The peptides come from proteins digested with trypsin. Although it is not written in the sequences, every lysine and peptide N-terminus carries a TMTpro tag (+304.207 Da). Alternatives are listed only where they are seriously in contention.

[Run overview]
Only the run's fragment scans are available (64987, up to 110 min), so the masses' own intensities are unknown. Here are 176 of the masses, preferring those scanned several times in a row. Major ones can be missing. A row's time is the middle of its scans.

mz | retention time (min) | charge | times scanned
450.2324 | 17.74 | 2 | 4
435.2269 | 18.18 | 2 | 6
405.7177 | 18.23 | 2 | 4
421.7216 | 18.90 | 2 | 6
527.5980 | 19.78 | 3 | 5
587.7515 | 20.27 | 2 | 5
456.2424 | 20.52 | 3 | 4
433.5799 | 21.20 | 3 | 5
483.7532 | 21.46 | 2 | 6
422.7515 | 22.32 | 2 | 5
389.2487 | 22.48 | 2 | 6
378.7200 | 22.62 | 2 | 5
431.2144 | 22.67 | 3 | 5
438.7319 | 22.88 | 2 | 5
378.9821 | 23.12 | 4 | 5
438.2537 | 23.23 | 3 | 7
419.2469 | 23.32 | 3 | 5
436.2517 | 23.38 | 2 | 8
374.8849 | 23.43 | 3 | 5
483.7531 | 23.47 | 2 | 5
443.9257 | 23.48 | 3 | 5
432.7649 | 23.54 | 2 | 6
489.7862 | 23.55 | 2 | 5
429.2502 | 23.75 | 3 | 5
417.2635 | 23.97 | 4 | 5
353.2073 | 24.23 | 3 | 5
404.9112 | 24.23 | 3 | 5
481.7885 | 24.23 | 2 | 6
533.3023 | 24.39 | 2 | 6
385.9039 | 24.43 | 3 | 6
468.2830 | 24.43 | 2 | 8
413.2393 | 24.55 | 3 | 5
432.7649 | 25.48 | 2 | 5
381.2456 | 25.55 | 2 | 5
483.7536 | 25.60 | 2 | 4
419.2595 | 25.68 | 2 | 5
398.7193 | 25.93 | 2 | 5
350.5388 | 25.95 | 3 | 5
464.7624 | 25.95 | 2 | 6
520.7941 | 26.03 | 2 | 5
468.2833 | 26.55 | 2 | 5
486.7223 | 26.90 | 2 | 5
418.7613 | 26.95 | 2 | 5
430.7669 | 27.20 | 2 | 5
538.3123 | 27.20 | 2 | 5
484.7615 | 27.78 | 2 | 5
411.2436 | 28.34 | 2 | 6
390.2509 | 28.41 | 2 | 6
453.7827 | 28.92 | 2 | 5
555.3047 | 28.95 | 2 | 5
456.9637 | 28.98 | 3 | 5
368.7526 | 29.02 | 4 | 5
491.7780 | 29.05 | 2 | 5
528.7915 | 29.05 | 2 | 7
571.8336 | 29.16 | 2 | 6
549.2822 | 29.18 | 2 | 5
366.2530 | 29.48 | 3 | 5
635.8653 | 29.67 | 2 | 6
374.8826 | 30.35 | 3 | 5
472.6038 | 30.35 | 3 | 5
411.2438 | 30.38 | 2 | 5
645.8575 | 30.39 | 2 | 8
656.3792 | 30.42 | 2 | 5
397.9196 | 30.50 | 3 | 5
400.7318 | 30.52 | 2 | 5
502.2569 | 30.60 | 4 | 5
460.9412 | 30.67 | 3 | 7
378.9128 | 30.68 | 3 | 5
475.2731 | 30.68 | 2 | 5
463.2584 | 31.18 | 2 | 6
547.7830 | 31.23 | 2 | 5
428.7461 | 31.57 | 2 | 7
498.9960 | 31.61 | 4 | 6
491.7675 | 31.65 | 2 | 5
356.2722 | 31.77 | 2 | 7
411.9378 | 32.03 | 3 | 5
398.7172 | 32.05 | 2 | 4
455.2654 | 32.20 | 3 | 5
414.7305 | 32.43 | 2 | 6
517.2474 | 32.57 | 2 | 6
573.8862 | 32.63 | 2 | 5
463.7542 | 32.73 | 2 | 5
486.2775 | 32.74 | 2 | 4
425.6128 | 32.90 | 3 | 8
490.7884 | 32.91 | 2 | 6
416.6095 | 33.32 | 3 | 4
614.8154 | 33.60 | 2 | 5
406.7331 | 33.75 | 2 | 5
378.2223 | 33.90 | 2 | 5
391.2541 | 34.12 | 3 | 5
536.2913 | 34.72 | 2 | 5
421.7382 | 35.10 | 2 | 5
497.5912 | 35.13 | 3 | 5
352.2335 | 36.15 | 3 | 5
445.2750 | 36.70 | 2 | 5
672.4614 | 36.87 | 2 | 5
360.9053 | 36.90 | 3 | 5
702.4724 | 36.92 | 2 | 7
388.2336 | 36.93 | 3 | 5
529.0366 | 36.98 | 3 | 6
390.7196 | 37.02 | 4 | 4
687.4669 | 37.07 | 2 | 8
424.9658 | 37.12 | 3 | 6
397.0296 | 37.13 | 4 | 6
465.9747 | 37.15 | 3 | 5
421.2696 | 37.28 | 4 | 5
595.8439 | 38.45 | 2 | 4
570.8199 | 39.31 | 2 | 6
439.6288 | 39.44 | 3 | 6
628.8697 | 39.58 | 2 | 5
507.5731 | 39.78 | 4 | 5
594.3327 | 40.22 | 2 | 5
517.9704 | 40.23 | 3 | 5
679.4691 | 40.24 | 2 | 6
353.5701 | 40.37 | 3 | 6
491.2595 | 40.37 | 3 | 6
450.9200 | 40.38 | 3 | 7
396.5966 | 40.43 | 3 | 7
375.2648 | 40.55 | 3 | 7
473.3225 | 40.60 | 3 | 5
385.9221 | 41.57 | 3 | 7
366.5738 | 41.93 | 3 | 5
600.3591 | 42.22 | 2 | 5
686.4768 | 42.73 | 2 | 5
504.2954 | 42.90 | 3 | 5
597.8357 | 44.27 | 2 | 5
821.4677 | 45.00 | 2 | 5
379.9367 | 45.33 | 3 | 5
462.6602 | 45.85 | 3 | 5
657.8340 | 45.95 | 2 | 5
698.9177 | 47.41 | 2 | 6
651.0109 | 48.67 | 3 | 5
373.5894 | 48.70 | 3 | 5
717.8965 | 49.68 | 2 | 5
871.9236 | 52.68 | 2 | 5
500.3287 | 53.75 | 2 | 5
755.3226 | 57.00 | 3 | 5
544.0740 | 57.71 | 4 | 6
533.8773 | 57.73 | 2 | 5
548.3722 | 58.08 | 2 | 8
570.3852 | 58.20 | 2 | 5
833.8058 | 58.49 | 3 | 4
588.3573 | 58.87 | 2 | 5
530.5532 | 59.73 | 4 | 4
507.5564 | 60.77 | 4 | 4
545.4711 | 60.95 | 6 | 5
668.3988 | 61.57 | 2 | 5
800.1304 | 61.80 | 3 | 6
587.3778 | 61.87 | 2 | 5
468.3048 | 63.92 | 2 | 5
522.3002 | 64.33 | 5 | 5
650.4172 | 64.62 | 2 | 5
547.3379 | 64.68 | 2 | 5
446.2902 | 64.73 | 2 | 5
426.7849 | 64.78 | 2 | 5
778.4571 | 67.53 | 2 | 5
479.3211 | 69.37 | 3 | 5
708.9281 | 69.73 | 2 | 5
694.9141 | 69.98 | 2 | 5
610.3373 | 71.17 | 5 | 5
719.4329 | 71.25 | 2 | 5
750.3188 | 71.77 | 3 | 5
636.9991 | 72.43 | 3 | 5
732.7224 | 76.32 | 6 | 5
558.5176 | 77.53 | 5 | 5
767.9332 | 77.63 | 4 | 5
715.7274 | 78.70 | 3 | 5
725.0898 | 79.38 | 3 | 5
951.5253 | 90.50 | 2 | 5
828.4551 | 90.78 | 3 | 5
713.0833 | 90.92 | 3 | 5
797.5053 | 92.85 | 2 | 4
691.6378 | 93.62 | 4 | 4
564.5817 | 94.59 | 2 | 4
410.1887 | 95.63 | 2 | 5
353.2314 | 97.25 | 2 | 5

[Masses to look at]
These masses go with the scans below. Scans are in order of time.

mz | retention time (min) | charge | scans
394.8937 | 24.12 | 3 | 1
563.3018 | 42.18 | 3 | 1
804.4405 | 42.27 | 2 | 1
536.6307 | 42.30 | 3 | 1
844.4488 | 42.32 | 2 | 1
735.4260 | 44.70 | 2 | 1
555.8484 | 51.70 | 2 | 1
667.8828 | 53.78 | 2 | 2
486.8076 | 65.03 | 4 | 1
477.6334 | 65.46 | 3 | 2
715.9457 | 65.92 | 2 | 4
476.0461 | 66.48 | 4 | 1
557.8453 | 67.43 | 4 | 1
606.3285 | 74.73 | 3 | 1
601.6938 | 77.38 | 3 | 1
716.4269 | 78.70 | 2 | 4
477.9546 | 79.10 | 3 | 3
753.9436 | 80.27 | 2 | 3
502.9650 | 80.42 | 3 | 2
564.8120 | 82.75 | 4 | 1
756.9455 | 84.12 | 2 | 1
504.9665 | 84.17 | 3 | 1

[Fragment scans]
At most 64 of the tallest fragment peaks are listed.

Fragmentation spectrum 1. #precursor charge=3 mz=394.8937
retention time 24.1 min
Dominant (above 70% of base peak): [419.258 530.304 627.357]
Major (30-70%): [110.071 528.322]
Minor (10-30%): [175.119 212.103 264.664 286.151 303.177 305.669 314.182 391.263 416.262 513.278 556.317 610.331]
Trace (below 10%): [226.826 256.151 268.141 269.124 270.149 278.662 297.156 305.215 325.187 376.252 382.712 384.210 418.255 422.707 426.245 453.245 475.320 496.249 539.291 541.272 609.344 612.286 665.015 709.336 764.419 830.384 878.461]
Fragment matches: 175.119 is y1 +R; 303.177 is y2 +Q; 416.262 is y3 +I; 530.304 is y4 +N; 627.357 is y5 +P; 314.182 is y5(2+); 764.419 is y6 +H; 382.712 is y6(2+); 419.258 is b1 +N; 556.317 is b2 +H; 278.662 is b2(2+); 384.210 is b4(2+) +PN; 286.151 is y2-NH3; 513.278 is y4-NH3; 610.331 is y5-NH3; 305.669 is y5-NH3(2+); 539.291 is b2-NH3; 270.149 is b2-NH3(2+); 391.263 is a1; 528.322 is a2; 212.103 is internal PN; 325.187 is internal PNI; 453.245 is internal PNIQ; 110.071 is imm H; 305.215 is tag ion
First choice: NHPNIQR (99%)

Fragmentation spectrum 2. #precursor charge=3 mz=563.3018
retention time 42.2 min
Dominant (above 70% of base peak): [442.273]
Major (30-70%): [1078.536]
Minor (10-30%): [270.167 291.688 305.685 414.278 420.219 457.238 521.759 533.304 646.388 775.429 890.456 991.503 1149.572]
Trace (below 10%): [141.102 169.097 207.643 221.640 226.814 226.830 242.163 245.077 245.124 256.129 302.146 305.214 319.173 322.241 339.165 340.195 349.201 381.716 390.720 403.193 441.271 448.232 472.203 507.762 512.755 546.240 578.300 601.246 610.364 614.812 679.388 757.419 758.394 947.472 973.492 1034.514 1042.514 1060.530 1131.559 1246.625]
Fragment matches: 319.173 is y3 +GSR; 420.219 is y4 +T; 533.304 is y5 +I; 646.388 is y6 +L; 775.429 is y7 +E; 890.456 is y8 +D; 991.503 is y9 +T; 1078.536 is y10 +S; 1149.572 is y11 +A; 1246.625 is y12 +P; 442.273 is b1 +H; 221.640 is b1(2+); 270.167 is b2(2+) +P; 610.364 is b3 +A; 305.685 is b3(2+); 349.201 is b4(2+) +S; 457.238 is b6(2+) +TD; 1042.514 is b7 +E; 521.759 is b7(2+); 578.300 is b8(2+) +L; 245.124 is y2-NH3; 302.146 is y3-NH3; 403.193 is y4-NH3; 757.419 is y7-H2O; 973.492 is y9-H2O; 1060.530 is y10-H2O; 1131.559 is y11-H2O; 614.812 is y12-H2O(2+); 679.388 is b4-H2O; 340.195 is b4-H2O(2+); 390.720 is b5-H2O(2+); 448.232 is b6-H2O(2+); 512.755 is b7-H2O(2+); 414.278 is a1; 141.102 is internal PA-CO; 169.097 is internal PA; 245.077 is internal DE; 256.129 is internal PAS; 472.203 is internal PASTD; 601.246 is internal PASTDE; 305.214 is tag ion
First choice: HPASTDELITGSR (99%)

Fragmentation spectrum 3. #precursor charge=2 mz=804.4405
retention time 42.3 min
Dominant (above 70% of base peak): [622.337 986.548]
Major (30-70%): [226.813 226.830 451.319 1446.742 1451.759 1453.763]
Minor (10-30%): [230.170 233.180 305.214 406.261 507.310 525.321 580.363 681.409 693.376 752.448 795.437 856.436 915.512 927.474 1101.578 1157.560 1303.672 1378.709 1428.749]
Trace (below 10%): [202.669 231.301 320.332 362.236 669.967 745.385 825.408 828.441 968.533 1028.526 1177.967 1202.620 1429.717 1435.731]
Fragment matches: 451.319 is y1 +K; 580.363 is y2 +E; 681.409 is y3 +T; 752.448 is y4 +A; 915.512 is y5 +Y; 986.548 is y6 +A; 1101.578 is y7 +N(deam); 1202.620 is y8 +T; 406.261 is b1 +T; 507.310 is b2 +T; 622.337 is b3 +N(deam); 693.376 is b4 +A; 856.436 is b5 +Y; 927.474 is b6 +A; 1028.526 is b7 +T; 1157.560 is b8 +E; 968.533 is y6-H2O; 828.441 is a5; 795.437 is precursor-H2O(2+); 305.214 is tag ion
First choice: TTN(deam)AYATEK (99%)

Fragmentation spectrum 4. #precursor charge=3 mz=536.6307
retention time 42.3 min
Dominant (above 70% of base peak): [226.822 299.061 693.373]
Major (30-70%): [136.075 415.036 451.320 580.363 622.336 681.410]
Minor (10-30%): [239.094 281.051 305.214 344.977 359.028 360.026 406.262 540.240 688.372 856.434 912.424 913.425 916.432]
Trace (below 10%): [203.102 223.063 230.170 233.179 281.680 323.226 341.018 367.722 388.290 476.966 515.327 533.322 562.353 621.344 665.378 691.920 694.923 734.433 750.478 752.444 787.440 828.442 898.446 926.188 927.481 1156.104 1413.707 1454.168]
The same neutral mass as scan 3, at another charge and at about the same time. Recurring here: that scan's b3, b4, b5, b6, y1, y2, y3 and y4.
Fragment matches: 451.320 is y1 +K; 580.363 is y2 +E; 681.410 is y3 +T; 752.444 is y4 +A; 406.262 is b1 +T; 622.336 is b3 +TN(deam); 693.373 is b4 +A; 856.434 is b5 +Y; 927.481 is b6 +A; 562.353 is y2-H2O; 281.680 is y2-H2O(2+); 734.433 is y4-H2O; 367.722 is y4-H2O(2+); 665.378 is a4; 828.442 is a5; 136.075 is imm Y; 305.214 is tag ion
First choice: TTN(deam)AYATEK (98%)

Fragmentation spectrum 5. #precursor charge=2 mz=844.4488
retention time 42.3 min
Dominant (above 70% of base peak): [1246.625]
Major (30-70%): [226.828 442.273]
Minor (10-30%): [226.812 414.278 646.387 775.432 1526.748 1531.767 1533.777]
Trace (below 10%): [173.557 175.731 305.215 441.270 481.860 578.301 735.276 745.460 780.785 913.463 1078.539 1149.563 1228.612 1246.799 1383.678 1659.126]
The same neutral mass as scan 2, in a different charge state and at about the same time. Shared peaks include scan 2's b1, b8(2+), y6, y7, y10, y11 and y12.
Fragment matches: 646.387 is y6; 775.432 is y7 +E; 1078.539 is y10 +STD; 1149.563 is y11 +A; 1246.625 is y12 +P; 442.273 is b1 +H; 913.463 is b6; 578.301 is b8(2+) +EL; 1228.612 is y12-H2O; 414.278 is a1; 305.215 is tag ion
First choice: HPASTDELITGSR (99%)

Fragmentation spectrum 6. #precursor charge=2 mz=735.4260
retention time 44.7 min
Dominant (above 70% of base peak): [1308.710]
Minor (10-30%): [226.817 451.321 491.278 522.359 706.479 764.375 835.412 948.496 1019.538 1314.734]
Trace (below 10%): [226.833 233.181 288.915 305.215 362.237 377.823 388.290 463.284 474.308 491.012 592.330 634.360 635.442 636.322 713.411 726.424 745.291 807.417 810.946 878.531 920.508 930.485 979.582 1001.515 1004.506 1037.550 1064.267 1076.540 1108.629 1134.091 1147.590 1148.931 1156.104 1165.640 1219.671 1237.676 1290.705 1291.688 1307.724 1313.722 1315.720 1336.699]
Fragment matches: 451.321 is y1 +K; 522.359 is y2 +A; 635.442 is y3 +I; 706.479 is y4 +A; 878.531 is y6 +GD; 979.582 is y7 +T; 1108.629 is y8 +E; 362.237 is b1 +G; 491.278 is b2 +E; 592.330 is b3 +T; 764.375 is b5 +GD; 835.412 is b6 +A; 948.496 is b7 +I; 1019.538 is b8 +A; 930.485 is b7-H2O; 1001.515 is b8-H2O; 463.284 is a2; 807.417 is a6; 920.508 is a7; 726.424 is precursor-H2O(2+); 305.215 is tag ion
First choice: GETGDAIAK (99%)

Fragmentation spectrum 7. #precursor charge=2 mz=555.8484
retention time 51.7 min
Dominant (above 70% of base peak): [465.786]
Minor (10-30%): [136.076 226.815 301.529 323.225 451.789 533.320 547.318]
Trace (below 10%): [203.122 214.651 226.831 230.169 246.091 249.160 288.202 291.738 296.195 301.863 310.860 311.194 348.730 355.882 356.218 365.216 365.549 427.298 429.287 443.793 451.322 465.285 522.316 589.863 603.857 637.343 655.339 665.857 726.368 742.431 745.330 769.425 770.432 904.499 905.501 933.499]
Fragment matches: no ion series assigned
First choice: no confident match

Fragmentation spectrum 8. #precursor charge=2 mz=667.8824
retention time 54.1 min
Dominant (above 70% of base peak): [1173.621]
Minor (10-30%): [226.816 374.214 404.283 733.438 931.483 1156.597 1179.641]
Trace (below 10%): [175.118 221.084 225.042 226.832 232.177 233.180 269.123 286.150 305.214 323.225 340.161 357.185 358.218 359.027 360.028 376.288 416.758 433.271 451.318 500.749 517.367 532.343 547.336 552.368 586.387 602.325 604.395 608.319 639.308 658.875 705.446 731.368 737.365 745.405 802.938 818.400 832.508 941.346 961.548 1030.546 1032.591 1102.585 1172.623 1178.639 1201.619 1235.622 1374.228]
Fragment matches: 175.118 is y1 +R; 374.214 is y3 +AQ; 602.325 is y5 +VE; 731.368 is y6 +Q(deam); 818.400 is y7 +S; 931.483 is y8 +I; 404.283 is b1 +V; 517.367 is b2 +I; 604.395 is b3 +S; 733.438 is b4 +Q(deam); 832.508 is b5 +V; 961.548 is b6 +E; 1032.591 is b7 +A; 286.150 is y2-NH3; 357.185 is y3-NH3; 586.387 is b3-H2O; 376.288 is a1; 705.446 is a4; 658.875 is precursor-H2O(2+); 305.214 is tag ion
First choice: VISQ(deam)VEAQR (99%)

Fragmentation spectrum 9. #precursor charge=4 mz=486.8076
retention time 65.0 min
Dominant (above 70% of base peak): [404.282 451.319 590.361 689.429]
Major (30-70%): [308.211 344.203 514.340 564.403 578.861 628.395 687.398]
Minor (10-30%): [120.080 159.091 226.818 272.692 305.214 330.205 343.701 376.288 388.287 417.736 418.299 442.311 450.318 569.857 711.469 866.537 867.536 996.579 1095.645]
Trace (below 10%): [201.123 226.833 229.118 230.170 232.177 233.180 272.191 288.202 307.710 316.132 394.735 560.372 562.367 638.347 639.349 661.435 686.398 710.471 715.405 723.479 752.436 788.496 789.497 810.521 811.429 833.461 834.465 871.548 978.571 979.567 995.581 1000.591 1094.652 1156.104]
Fragment matches: 451.319 is y1 +K; 442.311 is y2(2+) +K; 514.340 is y4(2+) +GS; 578.861 is y5(2+) +E; 628.395 is y6(2+) +V; 404.282 is b1 +V; 590.361 is b2 +W; 689.429 is b3 +V; 788.496 is b4 +V; 569.857 is y5-H2O(2+); 376.288 is a1; 562.367 is a2; 661.435 is a3; 201.123 is internal VE-CO; 229.118 is internal VE; 159.091 is imm W; 305.214 is tag ion; 789.497 is b4 isotope
First choice: VWVVEGSKK (99%)

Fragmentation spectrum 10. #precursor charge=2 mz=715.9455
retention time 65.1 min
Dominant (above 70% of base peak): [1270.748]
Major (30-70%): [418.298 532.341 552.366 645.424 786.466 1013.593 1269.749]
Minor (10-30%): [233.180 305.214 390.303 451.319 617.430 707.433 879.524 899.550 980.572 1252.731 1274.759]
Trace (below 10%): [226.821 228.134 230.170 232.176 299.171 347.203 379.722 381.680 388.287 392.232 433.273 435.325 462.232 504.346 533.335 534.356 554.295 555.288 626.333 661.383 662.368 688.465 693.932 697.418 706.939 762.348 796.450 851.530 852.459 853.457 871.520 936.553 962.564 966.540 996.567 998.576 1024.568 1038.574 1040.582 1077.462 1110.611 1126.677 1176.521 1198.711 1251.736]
Fragment matches: 451.319 is y1 +K; 552.366 is y2 +T; 786.466 is y4 +AY; 899.550 is y5 +L; 1013.593 is y6 +N; 418.298 is b1 +I; 532.341 is b2 +N; 645.424 is b3 +L; 879.524 is b5 +AY; 980.572 is b6 +T; 534.356 is y2-H2O; 697.418 is y3-H2O; 996.567 is y6-NH3; 962.564 is b6-H2O; 390.303 is a1; 504.346 is a2; 617.430 is a3; 851.530 is a5; 706.939 is precursor-H2O(2+); 707.433 is precursor-NH3(2+); 228.134 is internal NL; 299.171 is internal NLA; 462.232 is internal NLAY; 305.214 is tag ion
First choice: INLAYTK (95%)

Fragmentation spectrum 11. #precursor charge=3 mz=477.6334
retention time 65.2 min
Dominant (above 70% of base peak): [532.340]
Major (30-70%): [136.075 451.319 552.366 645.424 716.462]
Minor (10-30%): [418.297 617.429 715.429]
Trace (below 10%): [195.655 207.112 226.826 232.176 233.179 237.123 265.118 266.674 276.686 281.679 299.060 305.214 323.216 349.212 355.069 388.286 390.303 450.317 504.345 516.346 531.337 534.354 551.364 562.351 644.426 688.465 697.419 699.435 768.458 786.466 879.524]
The same neutral mass as scan 10, in a different charge state and at about the same time. Recurring here: scan 10's b1, b2, b3, b5, y1, y2 and y4.
Fragment matches: 451.319 is y1 +K; 552.366 is y2 +T; 276.686 is y2(2+); 715.429 is y3 +Y; 786.466 is y4 +A; 418.297 is b1 +I; 532.340 is b2 +N; 645.424 is b3 +L; 716.462 is b4 +A; 879.524 is b5 +Y; 534.354 is y2-H2O; 697.419 is y3-H2O; 349.212 is y3-H2O(2+); 768.458 is y4-H2O; 699.435 is b4-NH3; 390.303 is a1; 504.345 is a2; 617.429 is a3; 688.465 is a4; 237.123 is internal YT-CO; 265.118 is internal YT; 136.075 is imm Y; 305.214 is tag ion
First choice: INLAYTK (99%)

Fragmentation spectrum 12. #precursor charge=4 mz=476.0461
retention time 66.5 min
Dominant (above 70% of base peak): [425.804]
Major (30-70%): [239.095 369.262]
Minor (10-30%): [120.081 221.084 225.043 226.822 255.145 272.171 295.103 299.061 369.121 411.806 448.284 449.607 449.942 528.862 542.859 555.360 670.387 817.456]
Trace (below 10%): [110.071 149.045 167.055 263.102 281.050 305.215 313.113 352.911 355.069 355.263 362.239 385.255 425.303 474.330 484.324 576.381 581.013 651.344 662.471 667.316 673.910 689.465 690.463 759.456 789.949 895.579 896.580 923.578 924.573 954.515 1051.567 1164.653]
Fragment matches: 272.171 is y2 +PR; 385.255 is y3 +I; 484.324 is y4 +V; 555.360 is y5 +A; 670.387 is y6 +D; 817.456 is y7 +F; 954.515 is y8 +H; 1051.567 is y9 +P; 1164.653 is y10 +L; 369.262 is b1(2+) +K; 425.804 is b2(2+) +L; 474.330 is b3(2+) +P; 542.859 is b4(2+) +H; 362.239 is b4(3+); 673.910 is b6(2+) +FD; 449.607 is b6(3+); 255.145 is y2-NH3; 263.102 is internal FD; 667.316 is internal PHFDAV; 110.071 is imm H; 120.081 is imm F; 305.215 is tag ion; 449.942 is b6(3+) isotope
First choice: KLPHFDAVIPR (99%)

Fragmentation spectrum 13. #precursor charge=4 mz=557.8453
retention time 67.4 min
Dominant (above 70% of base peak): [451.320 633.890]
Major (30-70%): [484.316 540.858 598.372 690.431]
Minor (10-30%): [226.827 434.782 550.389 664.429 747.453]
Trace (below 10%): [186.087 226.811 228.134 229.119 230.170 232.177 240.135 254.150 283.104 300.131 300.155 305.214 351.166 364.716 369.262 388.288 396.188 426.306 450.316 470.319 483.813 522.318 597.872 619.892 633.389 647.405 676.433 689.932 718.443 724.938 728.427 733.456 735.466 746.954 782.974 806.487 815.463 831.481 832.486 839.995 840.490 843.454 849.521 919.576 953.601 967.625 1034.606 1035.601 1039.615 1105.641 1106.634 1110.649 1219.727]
Fragment matches: 451.320 is y1 +K; 550.389 is y2 +V; 664.429 is y3 +N; 735.466 is y4 +A; 369.262 is b1(2+) +K; 434.782 is b2(2+) +M; 967.625 is b3 +V; 484.316 is b3(2+); 540.858 is b4(2+) +I; 598.372 is b5(2+) +N(deam); 633.890 is b6(2+) +A; 690.431 is b7(2+) +L; 747.453 is b8(2+) +N; 782.974 is b9(2+) +A; 839.995 is b10(2+) +N; 647.405 is y3-NH3; 718.443 is y4-NH3; 832.486 is y5-NH3; 831.481 is b10-NH3(2+); 186.087 is internal NA; 228.134 is internal LN; 229.119 is internal IN(deam); 300.131 is internal NAN; 300.155 is internal IN(deam)A; 305.214 is tag ion; 840.490 is b10(2+) isotope
First choice: KMVIN(deam)ALNANVK (98%)

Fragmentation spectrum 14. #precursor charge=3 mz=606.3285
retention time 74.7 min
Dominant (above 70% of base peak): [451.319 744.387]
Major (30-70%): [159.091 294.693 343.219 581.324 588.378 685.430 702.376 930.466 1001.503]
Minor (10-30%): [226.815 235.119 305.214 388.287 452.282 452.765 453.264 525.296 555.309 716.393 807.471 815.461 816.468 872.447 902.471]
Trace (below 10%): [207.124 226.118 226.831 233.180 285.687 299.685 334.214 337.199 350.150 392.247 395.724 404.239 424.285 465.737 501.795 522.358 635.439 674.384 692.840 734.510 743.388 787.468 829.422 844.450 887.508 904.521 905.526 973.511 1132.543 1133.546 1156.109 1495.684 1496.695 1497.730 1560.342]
Fragment matches: 451.319 is y1 +K; 588.378 is y2 +H; 294.693 is y2(2+); 685.430 is y3 +P; 343.219 is y3(2+); 816.468 is y4 +M; 887.508 is y5 +A; 452.282 is b1 +F; 581.324 is b2 +E; 744.387 is b3 +Y; 930.466 is b4 +W; 1001.503 is b5 +A; 1132.543 is b6 +M; 424.285 is a1; 716.393 is a3; 902.471 is a4; 973.511 is a5; 207.124 is internal PH-CO; 235.119 is internal PH; 350.150 is internal YW; 159.091 is imm W; 305.214 is tag ion; 1133.546 is b6 isotope
First choice: FEYWAMPHK (99%)
Likely co-fragmented peptide: SYFIPPPQMK (3+, m/z 606.02): 555.309 is b2; 702.376 is b3; 807.471 is y4; 815.461 is b4; 904.521 is y5

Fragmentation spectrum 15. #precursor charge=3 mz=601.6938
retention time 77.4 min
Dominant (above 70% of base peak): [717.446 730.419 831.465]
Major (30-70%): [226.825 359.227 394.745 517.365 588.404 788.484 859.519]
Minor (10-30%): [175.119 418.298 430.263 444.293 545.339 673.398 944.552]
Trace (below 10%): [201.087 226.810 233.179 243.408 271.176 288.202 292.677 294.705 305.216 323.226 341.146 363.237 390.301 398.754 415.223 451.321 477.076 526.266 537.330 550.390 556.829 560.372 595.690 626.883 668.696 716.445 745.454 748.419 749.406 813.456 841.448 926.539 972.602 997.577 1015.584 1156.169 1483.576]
Fragment matches: 175.119 is y1 +R; 288.202 is y2 +I; 444.293 is y4 +GV; 545.339 is y5 +T; 673.398 is y7 +AG; 730.419 is y8 +G; 831.465 is y9 +T; 944.552 is y10 +L; 1015.584 is y11 +A; 418.298 is b1 +L; 517.365 is b2 +V; 588.404 is b3 +A; 717.446 is b4 +E; 788.484 is b5 +A; 859.519 is b6 +A; 972.602 is b7 +L; 271.176 is y2-NH3; 292.677 is y6-H2O(2+); 813.456 is y9-H2O; 926.539 is y10-H2O; 997.577 is y11-H2O; 390.301 is a1; 595.690 is precursor-H2O(3+); 201.087 is internal AE; 305.216 is tag ion
First choice: LVAEAALTGAGTGVIR (99%)

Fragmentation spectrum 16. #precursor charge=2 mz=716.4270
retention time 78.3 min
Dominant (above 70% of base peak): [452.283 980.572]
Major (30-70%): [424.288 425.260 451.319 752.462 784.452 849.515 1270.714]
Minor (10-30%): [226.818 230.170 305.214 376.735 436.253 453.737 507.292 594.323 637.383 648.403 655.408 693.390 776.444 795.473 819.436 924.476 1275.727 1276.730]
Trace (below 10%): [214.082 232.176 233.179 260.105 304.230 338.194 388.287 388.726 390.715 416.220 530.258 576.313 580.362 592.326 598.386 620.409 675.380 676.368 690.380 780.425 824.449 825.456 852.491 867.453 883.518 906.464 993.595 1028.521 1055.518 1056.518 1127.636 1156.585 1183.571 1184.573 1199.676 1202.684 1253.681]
Fragment matches: 451.319 is y1 +K; 580.362 is y2 +E; 637.383 is y3 +G; 784.452 is y4 +F; 883.518 is y5 +V; 980.572 is y6 +P; 452.283 is b1 +F; 648.403 is b3 +PV; 795.473 is b4 +F; 852.491 is b5 +G; 424.288 is a1; 620.409 is a3; 530.258 is internal PVFGE; 305.214 is tag ion
First choice: FPVFGEK (99%)
Likely co-fragmented peptide: MASVSSGMQLPPGFK (3+, m/z 715.73): 507.292 is b2; 594.323 is b3; 598.386 is y2; 655.408 is y3; 693.390 is b4; 752.462 is y4; 780.425 is b5; 849.515 is y5; 867.453 is b6; 924.476 is b7; 1055.518 is b8; 1183.571 is b9

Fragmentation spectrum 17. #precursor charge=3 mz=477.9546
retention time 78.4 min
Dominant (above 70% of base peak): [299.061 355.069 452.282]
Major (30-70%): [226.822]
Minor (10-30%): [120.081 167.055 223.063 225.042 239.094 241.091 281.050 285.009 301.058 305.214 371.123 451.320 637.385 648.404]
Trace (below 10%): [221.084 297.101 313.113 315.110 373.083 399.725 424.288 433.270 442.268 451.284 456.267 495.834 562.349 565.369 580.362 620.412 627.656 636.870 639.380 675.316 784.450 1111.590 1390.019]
The same neutral mass as scan 16, at another charge and at about the same time. Recurring here: scan 16's b1, b3, y1, y2, y3 and y4.
Fragment matches: 451.320 is y1 +K; 580.362 is y2 +E; 637.385 is y3 +G; 784.450 is y4 +F; 442.268 is y5(2+) +V; 452.282 is b1 +F; 648.404 is b3 +PV; 562.349 is y2-H2O; 424.288 is a1; 620.412 is a3; 120.081 is imm F; 305.214 is tag ion
First choice: FPVFGEK (99%)

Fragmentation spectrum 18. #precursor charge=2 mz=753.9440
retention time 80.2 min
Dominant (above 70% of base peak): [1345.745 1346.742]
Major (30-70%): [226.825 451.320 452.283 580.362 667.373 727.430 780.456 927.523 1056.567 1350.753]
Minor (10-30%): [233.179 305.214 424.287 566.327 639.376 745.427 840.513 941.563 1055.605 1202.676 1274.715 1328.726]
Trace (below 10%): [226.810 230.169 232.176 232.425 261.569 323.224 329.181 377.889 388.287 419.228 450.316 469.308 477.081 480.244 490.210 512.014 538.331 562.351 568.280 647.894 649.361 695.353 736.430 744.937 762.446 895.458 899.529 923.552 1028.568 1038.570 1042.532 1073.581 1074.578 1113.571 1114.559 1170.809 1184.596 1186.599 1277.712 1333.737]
Fragment matches: 451.320 is y1 +K; 580.362 is y2 +E; 727.430 is y3 +F; 840.513 is y4 +L; 941.563 is y5 +T; 1055.605 is y6 +N; 452.283 is b1 +F; 566.327 is b2 +N; 667.373 is b3 +T; 780.456 is b4 +L; 927.523 is b5 +F; 1056.567 is b6 +E; 562.351 is y2-H2O; 923.552 is y5-H2O; 649.361 is b3-H2O; 762.446 is b4-H2O; 424.287 is a1; 538.331 is a2; 639.376 is a3; 899.529 is a5; 1028.568 is a6; 744.937 is precursor-H2O(2+); 745.427 is precursor-NH3(2+); 329.181 is internal NTL; 305.214 is tag ion
First choice: FNTLFEK (99%)

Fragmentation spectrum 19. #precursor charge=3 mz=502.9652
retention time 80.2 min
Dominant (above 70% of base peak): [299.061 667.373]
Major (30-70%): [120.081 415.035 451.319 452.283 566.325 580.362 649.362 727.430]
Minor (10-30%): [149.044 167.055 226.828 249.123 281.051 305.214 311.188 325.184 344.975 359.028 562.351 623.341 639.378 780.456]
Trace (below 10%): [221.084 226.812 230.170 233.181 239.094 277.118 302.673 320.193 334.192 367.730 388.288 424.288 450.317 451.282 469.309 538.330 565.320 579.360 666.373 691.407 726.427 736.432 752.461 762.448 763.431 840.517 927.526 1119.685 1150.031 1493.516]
The same neutral mass as scan 18, in a different charge state and at about the same time. Recurring here: scan 18's b2, b3, b4, b5, y1, y2, y3 and y4.
Fragment matches: 451.319 is y1 +K; 580.362 is y2 +E; 727.430 is y3 +F; 840.517 is y4 +L; 452.283 is b1 +F; 566.325 is b2 +N; 667.373 is b3 +T; 780.456 is b4 +L; 927.526 is b5 +F; 562.351 is y2-H2O; 649.362 is b3-H2O; 762.448 is b4-H2O; 763.431 is b4-NH3; 424.288 is a1; 538.330 is a2; 639.378 is a3; 752.461 is a4; 249.123 is internal FE-CO; 277.118 is internal FE; 120.081 is imm F; 305.214 is tag ion
First choice: FNTLFEK (99%)

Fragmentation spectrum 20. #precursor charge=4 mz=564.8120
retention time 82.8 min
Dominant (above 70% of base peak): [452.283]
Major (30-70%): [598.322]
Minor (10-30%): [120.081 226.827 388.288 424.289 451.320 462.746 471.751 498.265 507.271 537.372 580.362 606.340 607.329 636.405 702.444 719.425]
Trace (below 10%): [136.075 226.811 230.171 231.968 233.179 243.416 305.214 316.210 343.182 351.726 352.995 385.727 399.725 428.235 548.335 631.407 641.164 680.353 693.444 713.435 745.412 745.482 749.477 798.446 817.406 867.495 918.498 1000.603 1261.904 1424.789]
Fragment matches: 451.320 is y1 +K; 636.405 is y3 +AN; 749.477 is y4 +L; 343.182 is b3(2+) +HEN; 798.446 is b4 +L; 399.725 is b4(2+); 428.235 is b5(2+) +G; 471.751 is b6(2+) +S; 507.271 is b7(2+) +A; 607.329 is b9(2+) +LS; 548.335 is y2-NH3; 462.746 is b6-H2O(2+); 498.265 is b7-H2O(2+); 598.322 is b9-H2O(2+); 680.353 is b10-NH3(2+); 136.075 is imm Y; 305.214 is tag ion
First choice: HENLGSALSYMLANK (99%)

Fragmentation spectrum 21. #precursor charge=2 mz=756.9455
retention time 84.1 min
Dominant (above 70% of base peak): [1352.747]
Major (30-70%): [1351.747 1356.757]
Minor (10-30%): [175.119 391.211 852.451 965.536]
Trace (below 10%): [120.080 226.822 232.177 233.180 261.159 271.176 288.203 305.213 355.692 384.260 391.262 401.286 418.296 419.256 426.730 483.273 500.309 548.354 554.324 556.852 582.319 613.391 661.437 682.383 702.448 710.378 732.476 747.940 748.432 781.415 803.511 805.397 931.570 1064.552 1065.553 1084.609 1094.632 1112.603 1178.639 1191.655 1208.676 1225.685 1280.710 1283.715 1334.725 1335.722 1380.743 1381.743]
Fragment matches: 175.119 is y1 +R; 288.203 is y2 +L; 401.286 is y3 +I; 548.354 is y4 +F; 661.437 is y5 +L; 732.476 is y6 +A; 803.511 is y7 +A; 931.570 is y8 +Q; 1094.632 is y9 +Y; 419.256 is b1 +N; 582.319 is b2 +Y; 710.378 is b3 +Q; 781.415 is b4 +A; 852.451 is b5 +A; 965.536 is b6 +L; 1112.603 is b7 +F; 1225.685 is b8 +I; 271.176 is y2-NH3; 384.260 is y3-NH3; 391.262 is a1; 554.324 is a2; 682.383 is a3; 1084.609 is a7; 747.940 is precursor-H2O(2+); 748.432 is precursor-NH3(2+); 120.080 is imm F; 305.213 is tag ion
First choice: NYQAALFILR (99%)

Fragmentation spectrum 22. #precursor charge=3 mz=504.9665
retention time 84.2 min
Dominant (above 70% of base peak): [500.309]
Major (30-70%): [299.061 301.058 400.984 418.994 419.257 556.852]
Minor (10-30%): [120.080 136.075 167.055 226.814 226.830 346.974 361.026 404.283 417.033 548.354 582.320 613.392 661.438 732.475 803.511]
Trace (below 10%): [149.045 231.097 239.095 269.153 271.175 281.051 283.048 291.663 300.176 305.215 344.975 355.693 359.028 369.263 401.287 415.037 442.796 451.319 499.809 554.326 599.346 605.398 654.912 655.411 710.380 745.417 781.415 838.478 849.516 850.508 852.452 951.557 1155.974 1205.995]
The same neutral mass as scan 21, at another charge and at about the same time. Shared peaks include that scan's b3, b4, b5, y3, y4, y5, y6 and y7.
Fragment matches: 401.287 is y3 +ILR; 548.354 is y4 +F; 661.438 is y5 +L; 732.475 is y6 +A; 803.511 is y7 +A; 419.257 is b1 +N; 582.320 is b2 +Y; 710.380 is b3 +Q; 781.415 is b4 +A; 852.452 is b5 +A; 271.175 is y2-NH3; 554.326 is a2; 120.080 is imm F; 136.075 is imm Y; 305.215 is tag ion
First choice: NYQAALFILR (99%)

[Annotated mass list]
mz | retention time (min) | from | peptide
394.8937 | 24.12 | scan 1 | NHPNIQR
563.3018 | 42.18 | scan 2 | HPASTDELITGSR
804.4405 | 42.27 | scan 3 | TTN(deam)AYATEK
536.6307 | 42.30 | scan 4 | TTN(deam)AYATEK
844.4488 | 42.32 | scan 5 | HPASTDELITGSR
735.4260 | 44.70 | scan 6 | GETGDAIAK
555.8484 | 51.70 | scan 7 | unassigned
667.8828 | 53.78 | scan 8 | VISQ(deam)VEAQR
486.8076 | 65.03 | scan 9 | VWVVEGSKK
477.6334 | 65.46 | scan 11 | INLAYTK
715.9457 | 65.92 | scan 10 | INLAYTK
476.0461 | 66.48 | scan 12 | KLPHFDAVIPR
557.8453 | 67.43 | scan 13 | KMVIN(deam)ALNANVK
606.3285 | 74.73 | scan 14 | FEYWAMPHK
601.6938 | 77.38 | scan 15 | LVAEAALTGAGTGVIR
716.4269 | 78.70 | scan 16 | FPVFGEK
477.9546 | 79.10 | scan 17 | FPVFGEK
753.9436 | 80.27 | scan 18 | FNTLFEK
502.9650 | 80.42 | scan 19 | FNTLFEK
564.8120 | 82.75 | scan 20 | HENLGSALSYMLANK
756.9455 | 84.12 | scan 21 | NYQAALFILR
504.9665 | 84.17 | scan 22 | NYQAALFILR